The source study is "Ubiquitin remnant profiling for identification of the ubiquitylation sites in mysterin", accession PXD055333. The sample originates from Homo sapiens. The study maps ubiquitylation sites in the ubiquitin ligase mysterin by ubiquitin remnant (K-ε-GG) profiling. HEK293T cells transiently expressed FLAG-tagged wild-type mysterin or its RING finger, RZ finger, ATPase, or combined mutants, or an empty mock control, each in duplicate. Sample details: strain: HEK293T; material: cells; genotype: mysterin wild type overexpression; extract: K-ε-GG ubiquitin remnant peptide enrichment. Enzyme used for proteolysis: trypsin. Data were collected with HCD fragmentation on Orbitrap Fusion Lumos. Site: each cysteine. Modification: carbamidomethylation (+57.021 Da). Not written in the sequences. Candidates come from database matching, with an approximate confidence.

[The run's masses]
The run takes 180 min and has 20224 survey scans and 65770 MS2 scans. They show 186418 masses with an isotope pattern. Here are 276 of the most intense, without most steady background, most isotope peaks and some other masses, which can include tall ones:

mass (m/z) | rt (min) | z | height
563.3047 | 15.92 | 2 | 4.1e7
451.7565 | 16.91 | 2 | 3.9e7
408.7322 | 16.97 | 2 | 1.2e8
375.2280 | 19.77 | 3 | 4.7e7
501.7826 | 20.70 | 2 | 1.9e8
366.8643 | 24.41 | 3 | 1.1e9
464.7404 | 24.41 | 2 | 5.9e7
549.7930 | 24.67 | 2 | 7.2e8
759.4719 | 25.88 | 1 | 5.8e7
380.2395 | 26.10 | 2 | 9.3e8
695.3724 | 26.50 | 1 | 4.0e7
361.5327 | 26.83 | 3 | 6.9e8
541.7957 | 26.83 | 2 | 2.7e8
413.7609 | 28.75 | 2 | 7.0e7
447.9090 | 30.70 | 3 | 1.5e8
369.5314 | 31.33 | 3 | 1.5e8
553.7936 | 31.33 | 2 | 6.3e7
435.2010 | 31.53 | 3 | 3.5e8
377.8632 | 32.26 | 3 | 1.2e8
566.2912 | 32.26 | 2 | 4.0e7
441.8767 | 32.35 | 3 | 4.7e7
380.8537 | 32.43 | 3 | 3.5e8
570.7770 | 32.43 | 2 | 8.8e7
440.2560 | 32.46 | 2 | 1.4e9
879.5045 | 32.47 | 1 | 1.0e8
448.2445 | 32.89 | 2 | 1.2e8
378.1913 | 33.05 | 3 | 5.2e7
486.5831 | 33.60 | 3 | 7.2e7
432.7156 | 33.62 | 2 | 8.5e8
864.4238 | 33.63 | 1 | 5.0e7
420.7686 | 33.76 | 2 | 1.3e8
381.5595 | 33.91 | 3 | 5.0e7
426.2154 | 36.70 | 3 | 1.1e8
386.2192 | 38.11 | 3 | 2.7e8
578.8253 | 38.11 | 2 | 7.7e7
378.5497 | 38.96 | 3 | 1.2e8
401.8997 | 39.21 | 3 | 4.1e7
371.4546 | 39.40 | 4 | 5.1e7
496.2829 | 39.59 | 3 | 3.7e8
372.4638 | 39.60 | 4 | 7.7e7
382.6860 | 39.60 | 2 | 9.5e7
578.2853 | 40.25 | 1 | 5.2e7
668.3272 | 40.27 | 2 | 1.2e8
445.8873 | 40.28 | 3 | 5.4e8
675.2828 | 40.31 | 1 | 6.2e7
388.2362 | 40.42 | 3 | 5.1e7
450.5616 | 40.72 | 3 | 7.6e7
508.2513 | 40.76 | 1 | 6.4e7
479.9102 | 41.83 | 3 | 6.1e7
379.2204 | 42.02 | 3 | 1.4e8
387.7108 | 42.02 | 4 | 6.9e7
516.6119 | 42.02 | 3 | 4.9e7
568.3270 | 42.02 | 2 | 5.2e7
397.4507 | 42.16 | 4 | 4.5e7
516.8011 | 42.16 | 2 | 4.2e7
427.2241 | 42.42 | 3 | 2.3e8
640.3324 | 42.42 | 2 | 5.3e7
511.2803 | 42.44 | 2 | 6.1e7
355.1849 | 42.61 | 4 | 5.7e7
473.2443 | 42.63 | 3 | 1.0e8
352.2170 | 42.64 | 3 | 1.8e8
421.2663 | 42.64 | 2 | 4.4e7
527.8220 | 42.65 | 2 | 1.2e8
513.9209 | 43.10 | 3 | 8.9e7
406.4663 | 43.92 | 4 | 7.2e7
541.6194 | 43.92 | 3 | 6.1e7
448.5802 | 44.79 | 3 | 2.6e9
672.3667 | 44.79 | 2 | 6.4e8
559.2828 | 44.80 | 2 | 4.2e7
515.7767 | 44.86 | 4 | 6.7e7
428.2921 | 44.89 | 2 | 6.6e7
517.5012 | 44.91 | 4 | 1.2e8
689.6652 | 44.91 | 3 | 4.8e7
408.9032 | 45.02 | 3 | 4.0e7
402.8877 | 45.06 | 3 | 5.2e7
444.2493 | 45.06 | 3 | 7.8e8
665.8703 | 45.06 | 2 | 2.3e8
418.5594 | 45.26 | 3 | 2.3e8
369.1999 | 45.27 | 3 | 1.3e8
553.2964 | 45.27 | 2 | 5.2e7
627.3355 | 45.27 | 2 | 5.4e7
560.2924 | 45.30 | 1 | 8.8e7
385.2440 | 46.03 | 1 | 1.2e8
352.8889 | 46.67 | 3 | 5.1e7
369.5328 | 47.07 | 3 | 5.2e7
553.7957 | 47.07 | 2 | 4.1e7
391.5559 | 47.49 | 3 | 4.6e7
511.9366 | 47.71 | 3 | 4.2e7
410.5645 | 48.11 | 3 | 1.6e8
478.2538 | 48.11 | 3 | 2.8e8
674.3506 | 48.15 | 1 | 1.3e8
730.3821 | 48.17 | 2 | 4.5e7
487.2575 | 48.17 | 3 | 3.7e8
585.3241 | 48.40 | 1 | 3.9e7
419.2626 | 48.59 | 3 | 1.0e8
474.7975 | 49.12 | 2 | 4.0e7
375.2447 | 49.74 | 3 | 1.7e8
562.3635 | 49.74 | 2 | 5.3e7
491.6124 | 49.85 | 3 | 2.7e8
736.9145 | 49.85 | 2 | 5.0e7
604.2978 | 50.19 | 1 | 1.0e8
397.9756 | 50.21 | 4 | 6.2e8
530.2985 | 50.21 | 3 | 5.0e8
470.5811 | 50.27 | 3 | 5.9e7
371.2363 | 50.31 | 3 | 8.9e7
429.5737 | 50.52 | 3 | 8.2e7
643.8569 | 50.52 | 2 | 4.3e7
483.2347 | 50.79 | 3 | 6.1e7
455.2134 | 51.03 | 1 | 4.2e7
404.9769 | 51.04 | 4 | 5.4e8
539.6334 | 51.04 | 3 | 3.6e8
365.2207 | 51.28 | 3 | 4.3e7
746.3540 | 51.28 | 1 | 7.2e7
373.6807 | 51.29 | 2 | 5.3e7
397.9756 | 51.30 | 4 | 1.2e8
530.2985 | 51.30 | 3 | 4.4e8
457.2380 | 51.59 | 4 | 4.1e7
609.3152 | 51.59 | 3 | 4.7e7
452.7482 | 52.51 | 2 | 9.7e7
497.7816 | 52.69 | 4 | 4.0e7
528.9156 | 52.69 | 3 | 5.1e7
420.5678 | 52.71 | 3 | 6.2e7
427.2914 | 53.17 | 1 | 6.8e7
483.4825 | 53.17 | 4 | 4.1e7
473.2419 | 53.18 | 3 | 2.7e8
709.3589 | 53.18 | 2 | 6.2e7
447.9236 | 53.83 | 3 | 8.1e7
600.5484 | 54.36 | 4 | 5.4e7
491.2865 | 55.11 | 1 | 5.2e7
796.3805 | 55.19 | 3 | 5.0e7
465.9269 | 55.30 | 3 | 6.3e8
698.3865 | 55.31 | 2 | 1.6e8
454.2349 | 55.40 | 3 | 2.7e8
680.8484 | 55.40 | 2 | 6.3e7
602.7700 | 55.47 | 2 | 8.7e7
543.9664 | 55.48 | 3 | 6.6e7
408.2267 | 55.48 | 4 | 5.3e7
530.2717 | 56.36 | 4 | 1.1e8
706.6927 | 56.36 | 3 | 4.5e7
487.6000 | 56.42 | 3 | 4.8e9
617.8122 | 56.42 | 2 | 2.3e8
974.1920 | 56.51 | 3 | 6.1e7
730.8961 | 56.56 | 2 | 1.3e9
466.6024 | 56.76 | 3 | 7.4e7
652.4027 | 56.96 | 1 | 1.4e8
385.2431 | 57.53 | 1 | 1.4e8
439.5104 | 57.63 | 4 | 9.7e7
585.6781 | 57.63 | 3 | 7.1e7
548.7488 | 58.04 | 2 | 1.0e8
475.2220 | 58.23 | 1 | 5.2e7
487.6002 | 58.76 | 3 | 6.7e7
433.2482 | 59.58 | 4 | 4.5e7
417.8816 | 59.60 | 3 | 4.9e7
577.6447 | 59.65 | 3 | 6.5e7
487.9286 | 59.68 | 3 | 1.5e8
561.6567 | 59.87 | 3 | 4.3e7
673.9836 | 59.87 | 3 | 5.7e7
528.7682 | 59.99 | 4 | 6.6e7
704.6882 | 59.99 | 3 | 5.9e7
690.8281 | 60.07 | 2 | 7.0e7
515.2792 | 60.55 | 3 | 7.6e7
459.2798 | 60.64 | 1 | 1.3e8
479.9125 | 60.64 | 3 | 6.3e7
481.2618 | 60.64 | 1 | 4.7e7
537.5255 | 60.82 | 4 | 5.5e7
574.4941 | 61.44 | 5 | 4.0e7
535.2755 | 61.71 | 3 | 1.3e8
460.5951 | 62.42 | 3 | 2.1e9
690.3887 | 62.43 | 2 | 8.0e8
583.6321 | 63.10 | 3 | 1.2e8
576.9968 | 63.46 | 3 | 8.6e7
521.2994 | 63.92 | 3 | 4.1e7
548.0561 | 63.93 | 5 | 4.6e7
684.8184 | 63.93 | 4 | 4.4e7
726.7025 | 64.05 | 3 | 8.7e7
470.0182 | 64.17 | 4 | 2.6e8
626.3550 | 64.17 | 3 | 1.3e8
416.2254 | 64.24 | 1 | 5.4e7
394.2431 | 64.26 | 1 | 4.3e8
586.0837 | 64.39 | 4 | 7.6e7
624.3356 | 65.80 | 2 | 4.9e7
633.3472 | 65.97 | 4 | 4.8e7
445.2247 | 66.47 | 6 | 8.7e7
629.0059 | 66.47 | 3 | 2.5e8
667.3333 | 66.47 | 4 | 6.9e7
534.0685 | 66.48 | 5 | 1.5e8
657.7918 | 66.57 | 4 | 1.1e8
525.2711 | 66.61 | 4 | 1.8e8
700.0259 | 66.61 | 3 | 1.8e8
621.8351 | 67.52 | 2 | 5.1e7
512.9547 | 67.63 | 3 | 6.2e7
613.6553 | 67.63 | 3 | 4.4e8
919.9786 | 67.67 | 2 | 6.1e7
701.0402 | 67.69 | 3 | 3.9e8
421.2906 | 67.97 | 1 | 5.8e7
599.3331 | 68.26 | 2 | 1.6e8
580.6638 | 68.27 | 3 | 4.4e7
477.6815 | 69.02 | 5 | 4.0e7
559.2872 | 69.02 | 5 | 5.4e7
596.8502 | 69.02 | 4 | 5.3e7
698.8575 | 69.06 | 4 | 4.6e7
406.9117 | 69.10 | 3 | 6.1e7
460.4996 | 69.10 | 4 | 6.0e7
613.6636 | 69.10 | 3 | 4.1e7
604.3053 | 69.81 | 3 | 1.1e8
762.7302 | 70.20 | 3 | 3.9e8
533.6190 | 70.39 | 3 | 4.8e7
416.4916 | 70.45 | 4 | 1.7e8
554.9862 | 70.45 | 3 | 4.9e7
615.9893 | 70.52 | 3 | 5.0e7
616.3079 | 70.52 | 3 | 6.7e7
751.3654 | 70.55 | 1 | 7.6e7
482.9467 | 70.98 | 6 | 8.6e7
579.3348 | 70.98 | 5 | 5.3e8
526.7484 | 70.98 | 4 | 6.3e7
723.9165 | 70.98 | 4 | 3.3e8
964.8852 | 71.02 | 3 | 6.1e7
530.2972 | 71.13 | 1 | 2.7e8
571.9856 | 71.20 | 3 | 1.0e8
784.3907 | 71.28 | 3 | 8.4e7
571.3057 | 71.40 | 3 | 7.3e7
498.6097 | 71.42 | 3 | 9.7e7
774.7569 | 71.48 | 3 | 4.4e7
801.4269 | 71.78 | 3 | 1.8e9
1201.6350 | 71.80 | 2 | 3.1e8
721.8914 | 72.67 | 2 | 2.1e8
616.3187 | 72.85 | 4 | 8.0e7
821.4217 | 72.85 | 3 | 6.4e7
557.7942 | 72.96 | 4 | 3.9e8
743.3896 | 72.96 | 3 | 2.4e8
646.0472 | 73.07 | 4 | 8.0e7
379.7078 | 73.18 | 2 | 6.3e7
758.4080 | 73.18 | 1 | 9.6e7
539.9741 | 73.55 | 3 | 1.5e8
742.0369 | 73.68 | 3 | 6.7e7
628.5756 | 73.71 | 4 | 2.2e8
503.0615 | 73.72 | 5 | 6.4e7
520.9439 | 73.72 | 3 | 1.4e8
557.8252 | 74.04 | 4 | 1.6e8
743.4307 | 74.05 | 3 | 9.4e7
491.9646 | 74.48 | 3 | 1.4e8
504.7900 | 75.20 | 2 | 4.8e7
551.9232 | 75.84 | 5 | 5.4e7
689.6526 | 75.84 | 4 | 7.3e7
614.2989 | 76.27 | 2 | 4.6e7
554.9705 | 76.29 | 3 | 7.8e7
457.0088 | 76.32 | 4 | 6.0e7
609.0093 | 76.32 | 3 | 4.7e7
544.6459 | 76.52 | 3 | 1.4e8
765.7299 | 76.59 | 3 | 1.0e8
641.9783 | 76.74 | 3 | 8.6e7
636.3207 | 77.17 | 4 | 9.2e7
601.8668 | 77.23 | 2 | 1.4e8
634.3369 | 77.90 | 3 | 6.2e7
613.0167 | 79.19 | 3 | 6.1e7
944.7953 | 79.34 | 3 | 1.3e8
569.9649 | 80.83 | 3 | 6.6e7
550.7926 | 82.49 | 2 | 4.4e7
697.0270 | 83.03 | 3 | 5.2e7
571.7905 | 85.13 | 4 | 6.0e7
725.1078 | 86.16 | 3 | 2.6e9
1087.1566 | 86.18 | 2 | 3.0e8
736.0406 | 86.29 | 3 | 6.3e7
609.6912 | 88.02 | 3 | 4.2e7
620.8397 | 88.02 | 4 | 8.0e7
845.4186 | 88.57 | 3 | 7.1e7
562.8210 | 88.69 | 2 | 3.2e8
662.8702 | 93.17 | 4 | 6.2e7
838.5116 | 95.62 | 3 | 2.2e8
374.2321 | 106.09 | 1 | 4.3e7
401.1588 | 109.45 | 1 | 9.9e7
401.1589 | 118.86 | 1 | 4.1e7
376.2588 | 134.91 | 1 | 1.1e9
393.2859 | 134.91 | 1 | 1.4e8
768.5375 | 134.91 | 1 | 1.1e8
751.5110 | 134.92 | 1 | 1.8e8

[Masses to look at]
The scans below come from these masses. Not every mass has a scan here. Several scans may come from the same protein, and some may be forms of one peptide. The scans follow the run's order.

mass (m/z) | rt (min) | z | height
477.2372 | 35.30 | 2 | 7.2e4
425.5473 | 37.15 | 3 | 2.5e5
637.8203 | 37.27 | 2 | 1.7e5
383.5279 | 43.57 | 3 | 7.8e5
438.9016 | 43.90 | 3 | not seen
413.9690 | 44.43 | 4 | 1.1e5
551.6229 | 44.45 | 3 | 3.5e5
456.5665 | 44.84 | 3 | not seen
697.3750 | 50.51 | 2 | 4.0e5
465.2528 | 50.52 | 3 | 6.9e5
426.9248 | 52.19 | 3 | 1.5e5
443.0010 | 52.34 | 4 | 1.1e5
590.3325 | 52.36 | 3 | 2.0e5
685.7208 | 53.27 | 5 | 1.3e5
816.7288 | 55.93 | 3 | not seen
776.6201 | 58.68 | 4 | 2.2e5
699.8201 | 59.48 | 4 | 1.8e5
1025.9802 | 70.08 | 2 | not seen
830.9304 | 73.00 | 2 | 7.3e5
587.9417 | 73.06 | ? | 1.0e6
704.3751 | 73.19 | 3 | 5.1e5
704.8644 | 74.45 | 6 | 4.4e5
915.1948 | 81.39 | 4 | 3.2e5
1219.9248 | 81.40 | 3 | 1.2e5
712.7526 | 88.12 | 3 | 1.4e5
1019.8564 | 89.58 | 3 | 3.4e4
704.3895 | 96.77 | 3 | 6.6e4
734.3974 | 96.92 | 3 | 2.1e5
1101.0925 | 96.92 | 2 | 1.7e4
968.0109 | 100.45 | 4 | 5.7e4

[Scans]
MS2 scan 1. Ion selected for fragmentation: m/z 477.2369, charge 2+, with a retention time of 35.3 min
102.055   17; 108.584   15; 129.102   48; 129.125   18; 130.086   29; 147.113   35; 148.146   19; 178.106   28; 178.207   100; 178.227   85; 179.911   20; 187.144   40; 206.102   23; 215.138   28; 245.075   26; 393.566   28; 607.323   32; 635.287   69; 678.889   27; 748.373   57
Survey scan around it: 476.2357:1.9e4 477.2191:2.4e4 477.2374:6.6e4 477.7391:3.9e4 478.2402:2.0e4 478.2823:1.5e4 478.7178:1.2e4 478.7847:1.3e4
Call: no peptide assigned

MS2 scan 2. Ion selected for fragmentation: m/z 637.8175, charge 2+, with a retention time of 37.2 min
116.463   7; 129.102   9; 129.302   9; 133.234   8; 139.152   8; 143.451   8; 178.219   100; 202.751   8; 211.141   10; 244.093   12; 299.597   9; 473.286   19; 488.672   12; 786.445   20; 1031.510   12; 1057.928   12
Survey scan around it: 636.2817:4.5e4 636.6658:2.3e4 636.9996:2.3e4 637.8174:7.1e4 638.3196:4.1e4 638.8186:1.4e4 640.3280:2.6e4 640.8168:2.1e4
Call: NENMAK[GG]GLQR (confidence 0.90)
What each peak is:
- 244.09: b2
- 473.29: y4
- 786.45: y6

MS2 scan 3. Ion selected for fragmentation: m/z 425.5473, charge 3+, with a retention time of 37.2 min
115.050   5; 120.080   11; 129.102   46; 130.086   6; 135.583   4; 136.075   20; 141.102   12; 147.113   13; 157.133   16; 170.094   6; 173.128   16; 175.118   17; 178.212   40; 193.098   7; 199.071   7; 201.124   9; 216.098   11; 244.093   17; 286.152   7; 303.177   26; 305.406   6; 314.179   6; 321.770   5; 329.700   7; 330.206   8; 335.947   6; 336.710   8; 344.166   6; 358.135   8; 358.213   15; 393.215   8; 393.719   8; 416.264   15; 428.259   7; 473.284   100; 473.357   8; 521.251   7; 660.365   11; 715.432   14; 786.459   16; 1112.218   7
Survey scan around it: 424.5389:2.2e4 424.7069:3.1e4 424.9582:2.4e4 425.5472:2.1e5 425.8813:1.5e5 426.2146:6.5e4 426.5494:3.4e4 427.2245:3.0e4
The same neutral mass as scan 2, in a different charge state and at about the same time. Recurring here: that scan's b2, y4 and y6.
Call: NENMAK[GG]GLQR (confidence 0.99)
What each peak is:
- 175.12: y1
- 216.10: a2
- 244.09: b2
- 286.15: y2-NH3
- 303.18: y2
- 358.14: b3
- 358.21: y5++
- 416.26: y3
- 473.28: y4
- 786.46: y6

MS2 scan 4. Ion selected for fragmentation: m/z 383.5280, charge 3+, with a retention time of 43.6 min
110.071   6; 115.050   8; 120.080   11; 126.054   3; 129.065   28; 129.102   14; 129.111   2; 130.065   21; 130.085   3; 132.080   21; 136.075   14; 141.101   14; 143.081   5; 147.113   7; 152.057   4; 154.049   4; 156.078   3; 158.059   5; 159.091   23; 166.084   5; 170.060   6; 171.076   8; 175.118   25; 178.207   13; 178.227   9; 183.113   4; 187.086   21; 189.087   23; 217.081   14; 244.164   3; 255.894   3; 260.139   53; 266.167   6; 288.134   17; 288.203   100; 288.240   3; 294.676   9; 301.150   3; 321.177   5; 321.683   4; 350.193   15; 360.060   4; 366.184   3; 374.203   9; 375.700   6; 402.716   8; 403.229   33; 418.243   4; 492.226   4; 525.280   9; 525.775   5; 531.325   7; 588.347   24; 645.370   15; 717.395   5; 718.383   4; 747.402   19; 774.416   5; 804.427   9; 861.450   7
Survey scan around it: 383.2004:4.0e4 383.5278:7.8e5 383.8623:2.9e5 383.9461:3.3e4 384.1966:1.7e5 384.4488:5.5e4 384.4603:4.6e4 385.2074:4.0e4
Call: TWSEK[GG]DLR (confidence 0.99)
What each peak is:
- 159.09: Imm-W
- 175.12: y1
- 260.14: a2
- 288.13: b2
- 288.20: y2
- 403.23: y3
- 645.37: y4
- 774.42: y5
- 861.45: y6

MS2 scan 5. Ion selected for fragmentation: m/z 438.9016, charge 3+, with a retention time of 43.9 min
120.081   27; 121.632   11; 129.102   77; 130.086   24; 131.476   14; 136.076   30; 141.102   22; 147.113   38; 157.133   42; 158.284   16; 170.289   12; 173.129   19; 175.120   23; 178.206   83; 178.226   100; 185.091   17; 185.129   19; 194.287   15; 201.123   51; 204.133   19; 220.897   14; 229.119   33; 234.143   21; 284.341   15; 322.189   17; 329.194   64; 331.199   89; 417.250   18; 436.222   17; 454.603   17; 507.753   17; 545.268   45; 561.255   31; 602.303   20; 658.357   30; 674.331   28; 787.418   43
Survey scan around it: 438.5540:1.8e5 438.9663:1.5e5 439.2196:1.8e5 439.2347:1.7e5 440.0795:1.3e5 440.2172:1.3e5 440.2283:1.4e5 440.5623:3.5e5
Call: VEGK[GG]LLDDPSK (confidence 0.99)
What each peak is:
- 129.10: y1-H2O
- 130.09: y1-NH3
- 147.11: y1
- 201.12: a2
- 229.12: b2
- 234.14: y2
- 331.20: y3
- 561.26: y5
- 674.33: y6
- 787.42: y7

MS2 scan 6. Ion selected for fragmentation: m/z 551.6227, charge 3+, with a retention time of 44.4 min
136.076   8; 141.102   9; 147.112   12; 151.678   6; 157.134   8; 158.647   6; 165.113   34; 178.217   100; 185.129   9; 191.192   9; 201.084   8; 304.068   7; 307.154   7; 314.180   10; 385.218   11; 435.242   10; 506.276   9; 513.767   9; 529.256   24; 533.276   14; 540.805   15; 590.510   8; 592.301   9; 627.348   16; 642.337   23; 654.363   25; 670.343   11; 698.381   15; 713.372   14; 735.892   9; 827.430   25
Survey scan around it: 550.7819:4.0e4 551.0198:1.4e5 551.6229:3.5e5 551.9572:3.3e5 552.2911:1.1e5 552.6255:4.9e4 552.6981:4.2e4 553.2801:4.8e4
Call: K[GG]AALEAQNALHNMK (confidence 0.99)
What each peak is:
- 147.11: y1
- 314.18: b2
- 385.22: b3
- 513.77: y9++
- 529.26: y4
- 627.35: b5
- 642.34: y5
- 670.34: y12++
- 698.38: b6
- 713.37: y6
- 827.43: y7

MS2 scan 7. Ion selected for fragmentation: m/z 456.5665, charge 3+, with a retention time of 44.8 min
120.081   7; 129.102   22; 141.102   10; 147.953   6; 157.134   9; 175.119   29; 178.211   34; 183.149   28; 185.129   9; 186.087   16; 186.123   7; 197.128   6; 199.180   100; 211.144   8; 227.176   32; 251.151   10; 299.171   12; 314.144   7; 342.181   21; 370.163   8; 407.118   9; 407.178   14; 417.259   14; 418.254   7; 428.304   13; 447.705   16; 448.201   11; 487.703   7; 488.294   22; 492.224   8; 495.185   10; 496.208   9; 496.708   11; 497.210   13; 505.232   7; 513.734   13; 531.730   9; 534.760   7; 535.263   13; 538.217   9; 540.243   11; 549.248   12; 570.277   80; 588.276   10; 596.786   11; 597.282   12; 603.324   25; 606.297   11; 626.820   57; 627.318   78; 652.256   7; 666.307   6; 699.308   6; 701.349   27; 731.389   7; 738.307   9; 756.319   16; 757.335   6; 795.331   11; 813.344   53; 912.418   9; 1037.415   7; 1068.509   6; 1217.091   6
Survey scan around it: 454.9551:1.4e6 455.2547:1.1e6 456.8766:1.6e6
Call: no confident match

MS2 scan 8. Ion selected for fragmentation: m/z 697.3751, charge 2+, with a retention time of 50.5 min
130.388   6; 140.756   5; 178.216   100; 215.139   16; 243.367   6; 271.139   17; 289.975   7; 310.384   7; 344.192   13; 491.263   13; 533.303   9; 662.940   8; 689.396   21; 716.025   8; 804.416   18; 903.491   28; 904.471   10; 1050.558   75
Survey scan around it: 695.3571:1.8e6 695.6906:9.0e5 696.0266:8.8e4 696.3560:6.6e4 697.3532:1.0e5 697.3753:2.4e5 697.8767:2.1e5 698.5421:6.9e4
Call: TK[GG]FVDGVSTVAR (confidence 0.90)
What each peak is:
- 344.19: b2
- 491.26: b3
- 533.30: y5
- 689.40: y7
- 804.42: y8
- 903.49: y9
- 1050.56: y10

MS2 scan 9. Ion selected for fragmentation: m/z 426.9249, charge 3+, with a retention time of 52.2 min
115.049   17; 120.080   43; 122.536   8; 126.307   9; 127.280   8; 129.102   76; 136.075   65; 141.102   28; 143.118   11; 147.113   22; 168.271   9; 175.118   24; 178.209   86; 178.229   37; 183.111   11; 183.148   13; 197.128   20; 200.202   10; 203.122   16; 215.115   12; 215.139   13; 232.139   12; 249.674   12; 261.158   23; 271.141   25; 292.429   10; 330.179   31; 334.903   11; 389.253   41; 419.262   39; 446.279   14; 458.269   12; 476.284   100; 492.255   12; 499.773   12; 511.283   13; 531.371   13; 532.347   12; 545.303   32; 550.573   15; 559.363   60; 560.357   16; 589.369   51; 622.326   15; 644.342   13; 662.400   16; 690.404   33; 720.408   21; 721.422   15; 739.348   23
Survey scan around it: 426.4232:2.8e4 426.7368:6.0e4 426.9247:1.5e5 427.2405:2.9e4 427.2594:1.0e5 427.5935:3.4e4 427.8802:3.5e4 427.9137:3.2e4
Call: KLFIGMISK[GG]K (confidence 0.50); or KLFIGMISKK[GG] (confidence 0.45)
What each peak is (top candidate):
- 120.08: Imm-F
- 129.10: y1-H2O
- 147.11: y1
- 389.25: b3
- 458.27: y3-H2O
- 476.28: y3
- 531.37: a5
- 559.36: b5
- 589.37: y4
- 690.40: b6
- 720.41: y5

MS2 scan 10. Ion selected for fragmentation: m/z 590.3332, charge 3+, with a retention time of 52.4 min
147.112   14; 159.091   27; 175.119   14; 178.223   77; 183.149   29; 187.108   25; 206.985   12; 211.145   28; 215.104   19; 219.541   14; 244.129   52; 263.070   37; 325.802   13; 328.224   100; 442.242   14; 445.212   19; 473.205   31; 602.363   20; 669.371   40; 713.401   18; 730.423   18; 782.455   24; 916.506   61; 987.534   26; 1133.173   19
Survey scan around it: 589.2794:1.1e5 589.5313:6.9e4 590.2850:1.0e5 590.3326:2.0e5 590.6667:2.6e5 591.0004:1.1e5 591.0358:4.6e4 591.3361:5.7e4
Call: KNQALNIAWQK[GG]VNK (confidence 0.95)
What each peak is:
- 147.11: y1
- 159.09: Imm-W
- 244.13: y2-NH3
- 442.24: b4
- 602.36: y4
- 669.37: b6
- 713.40: y5-NH3
- 730.42: y5
- 782.46: b7
- 916.51: y6
- 987.53: y7

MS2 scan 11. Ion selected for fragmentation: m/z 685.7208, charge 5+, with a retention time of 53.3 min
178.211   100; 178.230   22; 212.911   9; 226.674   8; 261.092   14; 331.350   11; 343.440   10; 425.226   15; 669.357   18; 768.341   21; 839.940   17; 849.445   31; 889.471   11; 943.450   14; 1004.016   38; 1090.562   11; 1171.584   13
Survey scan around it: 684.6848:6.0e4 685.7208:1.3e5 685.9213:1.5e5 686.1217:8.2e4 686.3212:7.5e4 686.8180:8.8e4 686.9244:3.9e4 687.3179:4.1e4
Call: AMHQAQTMEGCSSPMVVKFADTQK[GG]DKEQK (confidence 0.20); or AMHQAQTMEGCSSPMVVKFADTQKDK[GG]EQK (confidence 0.20); or AMHQAQTMEGCSSPMVVK[GG]FADTQKDKEQK (confidence 0.15)
What each peak is (top candidate):
- 669.36: y16+++
- 768.34: b7
- 839.94: y13++
- 889.47: y6
- 1090.56: y18++

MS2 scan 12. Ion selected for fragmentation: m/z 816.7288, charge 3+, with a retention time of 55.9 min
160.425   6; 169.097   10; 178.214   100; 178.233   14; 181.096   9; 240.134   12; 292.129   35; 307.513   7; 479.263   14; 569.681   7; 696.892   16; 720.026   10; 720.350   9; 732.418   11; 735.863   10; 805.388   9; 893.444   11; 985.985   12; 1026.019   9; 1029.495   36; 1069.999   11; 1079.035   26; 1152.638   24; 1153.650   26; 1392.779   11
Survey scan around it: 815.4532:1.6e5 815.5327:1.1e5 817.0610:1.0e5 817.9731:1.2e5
Call: YQVSWSLDHK[GG]SAHAGTYEVR (confidence 0.60)
What each peak is:
- 292.13: b2
- 985.99: y16++
- 1029.50: y17++
- 1079.04: y18++

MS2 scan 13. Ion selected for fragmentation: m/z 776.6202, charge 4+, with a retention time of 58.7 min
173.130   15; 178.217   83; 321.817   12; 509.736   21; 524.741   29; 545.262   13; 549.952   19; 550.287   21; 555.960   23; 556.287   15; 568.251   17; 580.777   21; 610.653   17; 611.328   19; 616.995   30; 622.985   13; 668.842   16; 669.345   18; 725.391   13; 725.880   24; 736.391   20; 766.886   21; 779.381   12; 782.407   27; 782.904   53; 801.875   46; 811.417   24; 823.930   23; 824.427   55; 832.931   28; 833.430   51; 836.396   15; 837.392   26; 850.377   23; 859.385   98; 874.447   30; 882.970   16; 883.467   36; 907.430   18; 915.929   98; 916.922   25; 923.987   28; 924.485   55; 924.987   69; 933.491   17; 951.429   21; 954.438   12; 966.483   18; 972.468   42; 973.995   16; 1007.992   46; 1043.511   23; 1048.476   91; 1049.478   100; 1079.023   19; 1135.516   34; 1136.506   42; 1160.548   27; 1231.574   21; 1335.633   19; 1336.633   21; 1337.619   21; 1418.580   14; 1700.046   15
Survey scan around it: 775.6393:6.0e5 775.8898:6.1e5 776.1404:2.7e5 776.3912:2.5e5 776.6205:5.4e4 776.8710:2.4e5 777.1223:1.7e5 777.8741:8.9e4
Call: SEK[GG]CSLQAAAILDANDAHQTETSSSQVK (confidence 0.90)
What each peak is:
- 509.74: b8++
- 545.26: b9++
- 580.78: b10++
- 736.39: y7
- 801.88: y15++
- 850.38: y16-H2O++
- 859.39: y16++
- 907.43: y17-NH3++
- 915.93: y17++
- 966.48: y9
- 972.47: y18++
- 1007.99: y19++
- 1043.51: y20++
- 1079.02: y21++
- 1160.55: b10
- 1231.57: y11

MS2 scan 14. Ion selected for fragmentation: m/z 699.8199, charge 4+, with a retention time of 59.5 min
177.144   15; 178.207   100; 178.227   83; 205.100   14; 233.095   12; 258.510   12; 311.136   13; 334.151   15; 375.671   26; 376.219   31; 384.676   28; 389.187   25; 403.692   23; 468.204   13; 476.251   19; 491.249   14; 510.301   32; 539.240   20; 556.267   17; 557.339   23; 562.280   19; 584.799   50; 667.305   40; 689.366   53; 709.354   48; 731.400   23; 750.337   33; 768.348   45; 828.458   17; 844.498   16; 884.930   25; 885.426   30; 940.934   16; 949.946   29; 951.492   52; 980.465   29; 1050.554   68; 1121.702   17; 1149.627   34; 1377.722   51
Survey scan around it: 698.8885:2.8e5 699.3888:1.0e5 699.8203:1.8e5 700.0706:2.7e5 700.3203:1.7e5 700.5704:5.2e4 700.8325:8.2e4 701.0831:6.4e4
Call: AMHQAQTMEGCSSPMVVK[GG]FADTQK (confidence 0.99)
What each peak is:
- 205.10: internal-TM-CO
- 233.10: internal-TM
- 334.15: b6++
- 375.67: b7-H2O++
- 376.22: y3
- 384.68: b7++
- 468.20: b4
- 476.25: y7++
- 491.25: y4
- 539.24: b5
- 562.28: y5
- 667.31: b6
- 689.37: y11++
- 709.35: y6
- 750.34: b7-H2O
- 768.35: b7
- 884.93: y15++
- 885.43: y15++ 13C
- 940.93: y16-NH3++
- 951.49: y7
- 1050.55: y8
- 1149.63: y9
- 1377.72: y11

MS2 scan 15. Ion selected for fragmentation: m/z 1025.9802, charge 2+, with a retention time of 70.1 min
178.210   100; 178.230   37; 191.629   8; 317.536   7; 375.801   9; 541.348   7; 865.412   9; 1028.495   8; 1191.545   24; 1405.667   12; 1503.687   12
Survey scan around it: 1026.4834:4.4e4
Call: AAEEFVNVYYTTMDK[GG]R (confidence 0.60)
What each peak is:
- 865.41: y6
- 1028.50: y7
- 1191.55: y8

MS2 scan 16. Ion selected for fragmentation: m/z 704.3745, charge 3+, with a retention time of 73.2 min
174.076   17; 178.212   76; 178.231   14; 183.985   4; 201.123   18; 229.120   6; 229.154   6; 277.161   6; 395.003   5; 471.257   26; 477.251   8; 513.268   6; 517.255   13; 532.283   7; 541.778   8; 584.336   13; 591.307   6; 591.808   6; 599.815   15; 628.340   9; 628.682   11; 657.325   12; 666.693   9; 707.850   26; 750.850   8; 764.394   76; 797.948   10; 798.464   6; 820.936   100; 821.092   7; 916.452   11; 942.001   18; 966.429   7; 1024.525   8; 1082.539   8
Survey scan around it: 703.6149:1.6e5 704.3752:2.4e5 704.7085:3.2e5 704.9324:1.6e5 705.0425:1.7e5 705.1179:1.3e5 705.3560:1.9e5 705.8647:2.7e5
Call: DLK[GG]IITDVIGNPEEERR (confidence 0.90)
What each peak is:
- 201.12: a2
- 229.12: b2
- 471.26: b3
- 584.34: b4
- 591.31: y10-NH3++
- 591.81: y10-NH3++ 13C
- 599.82: y10++
- 628.34: y15+++
- 657.33: y11++
- 707.85: y12++
- 764.39: y13++
- 798.46: b6
- 820.94: y14++
- 942.00: y15++
- 1082.54: y9-NH3

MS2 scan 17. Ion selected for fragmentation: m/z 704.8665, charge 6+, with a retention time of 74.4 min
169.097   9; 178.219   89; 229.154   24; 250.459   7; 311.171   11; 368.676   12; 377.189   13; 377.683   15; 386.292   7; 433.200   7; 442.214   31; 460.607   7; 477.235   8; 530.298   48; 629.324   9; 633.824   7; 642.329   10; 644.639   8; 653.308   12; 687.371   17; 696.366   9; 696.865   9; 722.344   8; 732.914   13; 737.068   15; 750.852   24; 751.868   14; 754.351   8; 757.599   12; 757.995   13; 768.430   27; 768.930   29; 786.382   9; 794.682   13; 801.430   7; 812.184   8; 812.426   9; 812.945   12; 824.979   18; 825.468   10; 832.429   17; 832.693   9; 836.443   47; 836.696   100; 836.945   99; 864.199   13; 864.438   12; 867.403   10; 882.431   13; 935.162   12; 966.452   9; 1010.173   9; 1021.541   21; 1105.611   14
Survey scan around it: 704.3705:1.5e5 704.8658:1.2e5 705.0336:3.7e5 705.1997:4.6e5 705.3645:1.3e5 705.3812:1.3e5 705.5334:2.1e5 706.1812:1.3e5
Call: MPNVPNTQPAIMKPTEEHPAYTQIAKEHALAQAELLK[GG] (confidence 0.40); or MPNVPNTQPAIMKPTEEHPAYTQIAK[GG]EHALAQAELLK (confidence 0.20)
What each peak is (top candidate):
- 442.21: b4
- 653.31: b6
- 732.91: y12++
- 737.07: y19+++
- 751.87: b14-NH3++
- 754.35: b7
- 768.43: y13++
- 768.93: y13++ 13C
- 824.98: y14++
- 882.43: b8

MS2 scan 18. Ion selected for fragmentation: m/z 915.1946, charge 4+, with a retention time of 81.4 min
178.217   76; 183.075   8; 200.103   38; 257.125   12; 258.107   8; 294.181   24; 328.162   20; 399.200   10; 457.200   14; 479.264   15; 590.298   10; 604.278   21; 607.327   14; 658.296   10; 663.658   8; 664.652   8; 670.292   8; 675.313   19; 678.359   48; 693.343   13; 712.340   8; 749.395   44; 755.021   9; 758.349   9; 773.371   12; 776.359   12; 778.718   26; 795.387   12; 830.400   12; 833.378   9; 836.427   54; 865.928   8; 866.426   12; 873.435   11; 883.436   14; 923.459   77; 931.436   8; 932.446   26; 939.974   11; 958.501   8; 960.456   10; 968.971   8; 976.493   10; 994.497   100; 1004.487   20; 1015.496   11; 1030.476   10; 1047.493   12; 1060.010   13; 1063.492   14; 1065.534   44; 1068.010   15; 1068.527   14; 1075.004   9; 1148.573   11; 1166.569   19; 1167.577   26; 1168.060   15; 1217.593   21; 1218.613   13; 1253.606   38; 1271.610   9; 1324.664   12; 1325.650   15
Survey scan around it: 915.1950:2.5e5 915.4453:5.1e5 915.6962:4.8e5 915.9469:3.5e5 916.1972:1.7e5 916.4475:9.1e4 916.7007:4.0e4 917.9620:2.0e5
Call: AQQEFATGVMSNK[GG]TVQTAAANAASTAASSAAQNAFK (confidence 0.99)
What each peak is:
- 183.08: b2-NH3
- 200.10: b2
- 257.13: internal-QQ
- 258.11: internal-QE
- 294.18: y2
- 328.16: b3
- 457.20: b4
- 479.26: y4
- 590.30: y5-NH3
- 604.28: b5
- 607.33: y5
- 675.31: b6
- 678.36: y6
- 749.40: y7
- 758.35: b7-H2O
- 776.36: b7
- 795.39: b14-H2O++
- 833.38: b8
- 836.43: y8
- 923.46: y9
- 932.45: b9
- 976.49: y21++
- 994.50: y10
- 1063.49: b10
- 1065.53: y11
- 1068.01: y23-NH3++
- 1075.00: b20++
- 1148.57: y12-H2O
- 1166.57: y12
- 1167.58: b22++
- 1253.61: y13
- 1324.66: y14

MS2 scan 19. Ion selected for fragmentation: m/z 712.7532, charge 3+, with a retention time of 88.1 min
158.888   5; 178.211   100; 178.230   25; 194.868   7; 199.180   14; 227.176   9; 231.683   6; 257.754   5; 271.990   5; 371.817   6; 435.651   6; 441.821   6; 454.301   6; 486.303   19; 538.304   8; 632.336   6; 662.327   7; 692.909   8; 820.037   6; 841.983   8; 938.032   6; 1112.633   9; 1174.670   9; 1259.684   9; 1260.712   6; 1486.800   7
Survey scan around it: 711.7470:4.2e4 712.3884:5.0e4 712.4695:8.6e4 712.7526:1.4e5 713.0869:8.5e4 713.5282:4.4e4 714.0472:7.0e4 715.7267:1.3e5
Call: ILLNPVQVFDVTK[GG]TPPIK (confidence 0.65); or ILLNPVQVFDVTKTPPIK[GG] (confidence 0.20)
What each peak is (top candidate):
- 199.18: a2
- 227.18: b2
- 454.30: b4
- 841.98: b14++
- 1112.63: y9
- 1259.68: y10
- 1486.80: y12

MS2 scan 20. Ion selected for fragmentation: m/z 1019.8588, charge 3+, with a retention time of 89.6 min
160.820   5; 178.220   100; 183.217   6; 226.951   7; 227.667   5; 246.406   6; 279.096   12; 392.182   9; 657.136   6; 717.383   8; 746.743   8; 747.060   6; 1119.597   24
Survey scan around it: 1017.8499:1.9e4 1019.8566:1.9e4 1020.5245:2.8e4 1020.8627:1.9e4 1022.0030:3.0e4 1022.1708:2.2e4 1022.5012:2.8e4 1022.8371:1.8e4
Call: DYILEGEPGK[GG]VSNLQYLHSYLTYIK (confidence 0.55); or DYILEGEPGKVSNLQYLHSYLTYIK[GG] (confidence 0.05)
What each peak is (top candidate):
- 279.10: b2
- 392.18: b3
- 1119.60: y18++

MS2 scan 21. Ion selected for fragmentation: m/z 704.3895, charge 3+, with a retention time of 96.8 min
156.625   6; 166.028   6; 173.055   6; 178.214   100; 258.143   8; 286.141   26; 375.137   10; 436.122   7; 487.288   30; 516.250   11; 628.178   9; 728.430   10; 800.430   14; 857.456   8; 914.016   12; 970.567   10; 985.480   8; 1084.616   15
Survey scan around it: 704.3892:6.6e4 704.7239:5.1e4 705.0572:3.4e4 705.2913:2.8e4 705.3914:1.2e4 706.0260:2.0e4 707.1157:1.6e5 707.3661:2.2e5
Call: DGIILCELINK[GG]LQPGSVK (confidence 0.90)
What each peak is:
- 173.06: b2
- 258.14: a3
- 286.14: b3
- 487.29: y5
- 516.25: internal-ILCE
- 728.43: y7
- 800.43: y13++
- 970.57: y8
- 1084.62: y9

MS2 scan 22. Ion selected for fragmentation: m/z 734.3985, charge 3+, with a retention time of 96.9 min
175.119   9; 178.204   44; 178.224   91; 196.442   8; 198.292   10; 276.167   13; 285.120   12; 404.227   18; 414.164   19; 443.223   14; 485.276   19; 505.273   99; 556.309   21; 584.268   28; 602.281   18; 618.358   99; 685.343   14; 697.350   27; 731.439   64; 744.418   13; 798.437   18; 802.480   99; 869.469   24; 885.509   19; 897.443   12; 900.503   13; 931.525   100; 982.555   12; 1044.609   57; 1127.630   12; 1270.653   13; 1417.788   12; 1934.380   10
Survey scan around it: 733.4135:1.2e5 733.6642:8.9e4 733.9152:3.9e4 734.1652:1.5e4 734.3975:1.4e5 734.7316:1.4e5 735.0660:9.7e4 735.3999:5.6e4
Call: SGGTEGLLAEK[GG]LEALITQTR (confidence 0.99)
What each peak is:
- 175.12: y1
- 276.17: y2
- 285.12: b4-H2O
- 404.23: y3
- 414.16: b5-H2O
- 443.22: internal-AEK[GG]
- 485.28: internal-EK[GG]L
- 505.27: y4
- 556.31: internal-LAEK[GG]
- 584.27: b7-H2O
- 602.28: b7
- 618.36: y5
- 697.35: b8-H2O
- 731.44: y6
- 802.48: y7
- 885.51: y15++
- 897.44: b10-H2O
- 931.53: y8
- 1044.61: y9
- 1270.65: b12

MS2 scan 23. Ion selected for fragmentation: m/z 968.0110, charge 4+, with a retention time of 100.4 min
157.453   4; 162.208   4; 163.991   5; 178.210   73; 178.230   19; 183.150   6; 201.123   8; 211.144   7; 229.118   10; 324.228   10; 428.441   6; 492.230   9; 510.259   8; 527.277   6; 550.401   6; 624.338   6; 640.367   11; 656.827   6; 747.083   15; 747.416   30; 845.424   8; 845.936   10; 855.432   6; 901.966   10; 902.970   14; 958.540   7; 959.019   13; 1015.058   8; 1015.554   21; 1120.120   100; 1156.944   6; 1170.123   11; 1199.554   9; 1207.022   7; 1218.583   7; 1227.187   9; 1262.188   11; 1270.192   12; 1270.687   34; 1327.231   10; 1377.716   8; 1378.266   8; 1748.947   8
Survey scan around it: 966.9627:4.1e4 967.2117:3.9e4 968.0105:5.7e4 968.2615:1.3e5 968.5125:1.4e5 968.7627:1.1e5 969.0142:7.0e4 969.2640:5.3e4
Call: VELNALMTDETISNVPILILGNK[GG]IDRTDAISEEK (confidence 0.90)
What each peak is:
- 201.12: a2
- 229.12: b2
- 324.23: internal-PIL
- 492.23: y4
- 510.26: b5-NH3
- 527.28: b5
- 550.40: internal-PILIL
- 640.37: b6
- 747.08: y19+++
- 747.42: y19+++ 13C
- 845.42: y14++
- 855.43: b8-NH3
- 901.97: y15++
- 1015.06: y17++
- 1120.12: y19++
- 1199.55: b11-H2O
- 1270.19: y22++
- 1270.69: y22++ 13C

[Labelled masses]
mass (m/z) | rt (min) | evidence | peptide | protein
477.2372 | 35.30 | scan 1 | unknown | -
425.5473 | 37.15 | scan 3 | NENMAK[GG]GLQR | SRP68
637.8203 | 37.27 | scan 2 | NENMAK[GG]GLQR | SRP68
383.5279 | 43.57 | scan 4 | TWSEK[GG]DLR | CELF1
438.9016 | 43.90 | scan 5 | VEGK[GG]LLDDPSK | SMARCD2 (or a close relative)
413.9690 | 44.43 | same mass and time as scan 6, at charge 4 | K[GG]AALEAQNALHNMK | CELF1
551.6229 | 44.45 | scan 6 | K[GG]AALEAQNALHNMK | CELF1
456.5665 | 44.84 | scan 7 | unknown | -
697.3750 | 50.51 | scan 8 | TK[GG]FVDGVSTVAR | SMC2
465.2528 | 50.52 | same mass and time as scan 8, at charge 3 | TK[GG]FVDGVSTVAR | SMC2
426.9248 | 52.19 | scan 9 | KLFIGMISK[GG]K (site uncertain) | CELF1
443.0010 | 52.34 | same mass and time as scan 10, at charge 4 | KNQALNIAWQK[GG]VNK | SMC2
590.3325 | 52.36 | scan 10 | KNQALNIAWQK[GG]VNK | SMC2
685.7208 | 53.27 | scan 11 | AMHQAQTMEGCSSPMVVKFADTQK[GG]DKEQK (only a guess) | CELF1, if the peptide is right
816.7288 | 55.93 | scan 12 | YQVSWSLDHK[GG]SAHAGTYEVR (uncertain) | SSR4, if the peptide is right
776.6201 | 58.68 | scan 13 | SEK[GG]CSLQAAAILDANDAHQTETSSSQVK | SRP68
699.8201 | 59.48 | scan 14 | AMHQAQTMEGCSSPMVVK[GG]FADTQK | CELF1
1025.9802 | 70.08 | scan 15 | AAEEFVNVYYTTMDK[GG]R (uncertain) | NXT1, if the peptide is right
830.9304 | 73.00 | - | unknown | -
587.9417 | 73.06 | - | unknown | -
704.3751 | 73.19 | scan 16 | DLK[GG]IITDVIGNPEEERR | SMARCD2
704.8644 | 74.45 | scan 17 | MPNVPNTQPAIMKPTEEHPAYTQIAKEHALAQAELLK[GG] (only a guess) | SCAMP1, if the peptide is right
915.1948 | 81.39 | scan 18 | AQQEFATGVMSNK[GG]TVQTAAANAASTAASSAAQNAFK | SCAMP1
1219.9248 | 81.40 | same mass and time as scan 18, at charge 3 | AQQEFATGVMSNK[GG]TVQTAAANAASTAASSAAQNAFK | SCAMP1
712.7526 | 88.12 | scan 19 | ILLNPVQVFDVTK[GG]TPPIK (site uncertain) | DGKE
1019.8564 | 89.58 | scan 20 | DYILEGEPGK[GG]VSNLQYLHSYLTYIK (uncertain) | SRP68, if the peptide is right
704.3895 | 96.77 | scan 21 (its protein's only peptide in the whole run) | DGIILCELINK[GG]LQPGSVK | CNN3 (rests on one peptide)
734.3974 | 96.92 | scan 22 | SGGTEGLLAEK[GG]LEALITQTR | SRP68
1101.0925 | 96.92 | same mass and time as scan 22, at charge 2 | SGGTEGLLAEK[GG]LEALITQTR | SRP68
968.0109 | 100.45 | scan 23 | VELNALMTDETISNVPILILGNK[GG]IDRTDAISEEK | SAR1A

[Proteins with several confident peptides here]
- Scans 2, 3, 13 and 22: 3 peptides of Signal recognition particle subunit SRP68 (SRP68, Q9UHB9). These scans cover residues 267-286, 395-404 and 522-549 of its 627 residues. Scan 20 may belong here too.
- Scans 4, 6, 9 and 14: 4 peptides of CUGBP Elav-like family member 1 (CELF1, Q92879). These scans cover residues 26-33, 70-83, 109-118 and 167-190 of its 486 residues. Scan 11 may belong here too.
- Scans 5 and 16: 2 peptides of SWI/SNF-related matrix-associated actin-dependent regulator of chromatin subfamily D member 2 (SMARCD2, Q92925). These scans cover residues 234-244 and 478-494 of its 531 residues. 1 of the peptides could also come from a close relative.
- Scans 8 and 10: 2 peptides of Structural maintenance of chromosomes protein 2 (SMC2, O95347). These scans cover residues 1026-1039 and 1159-1170 of its 1197 residues.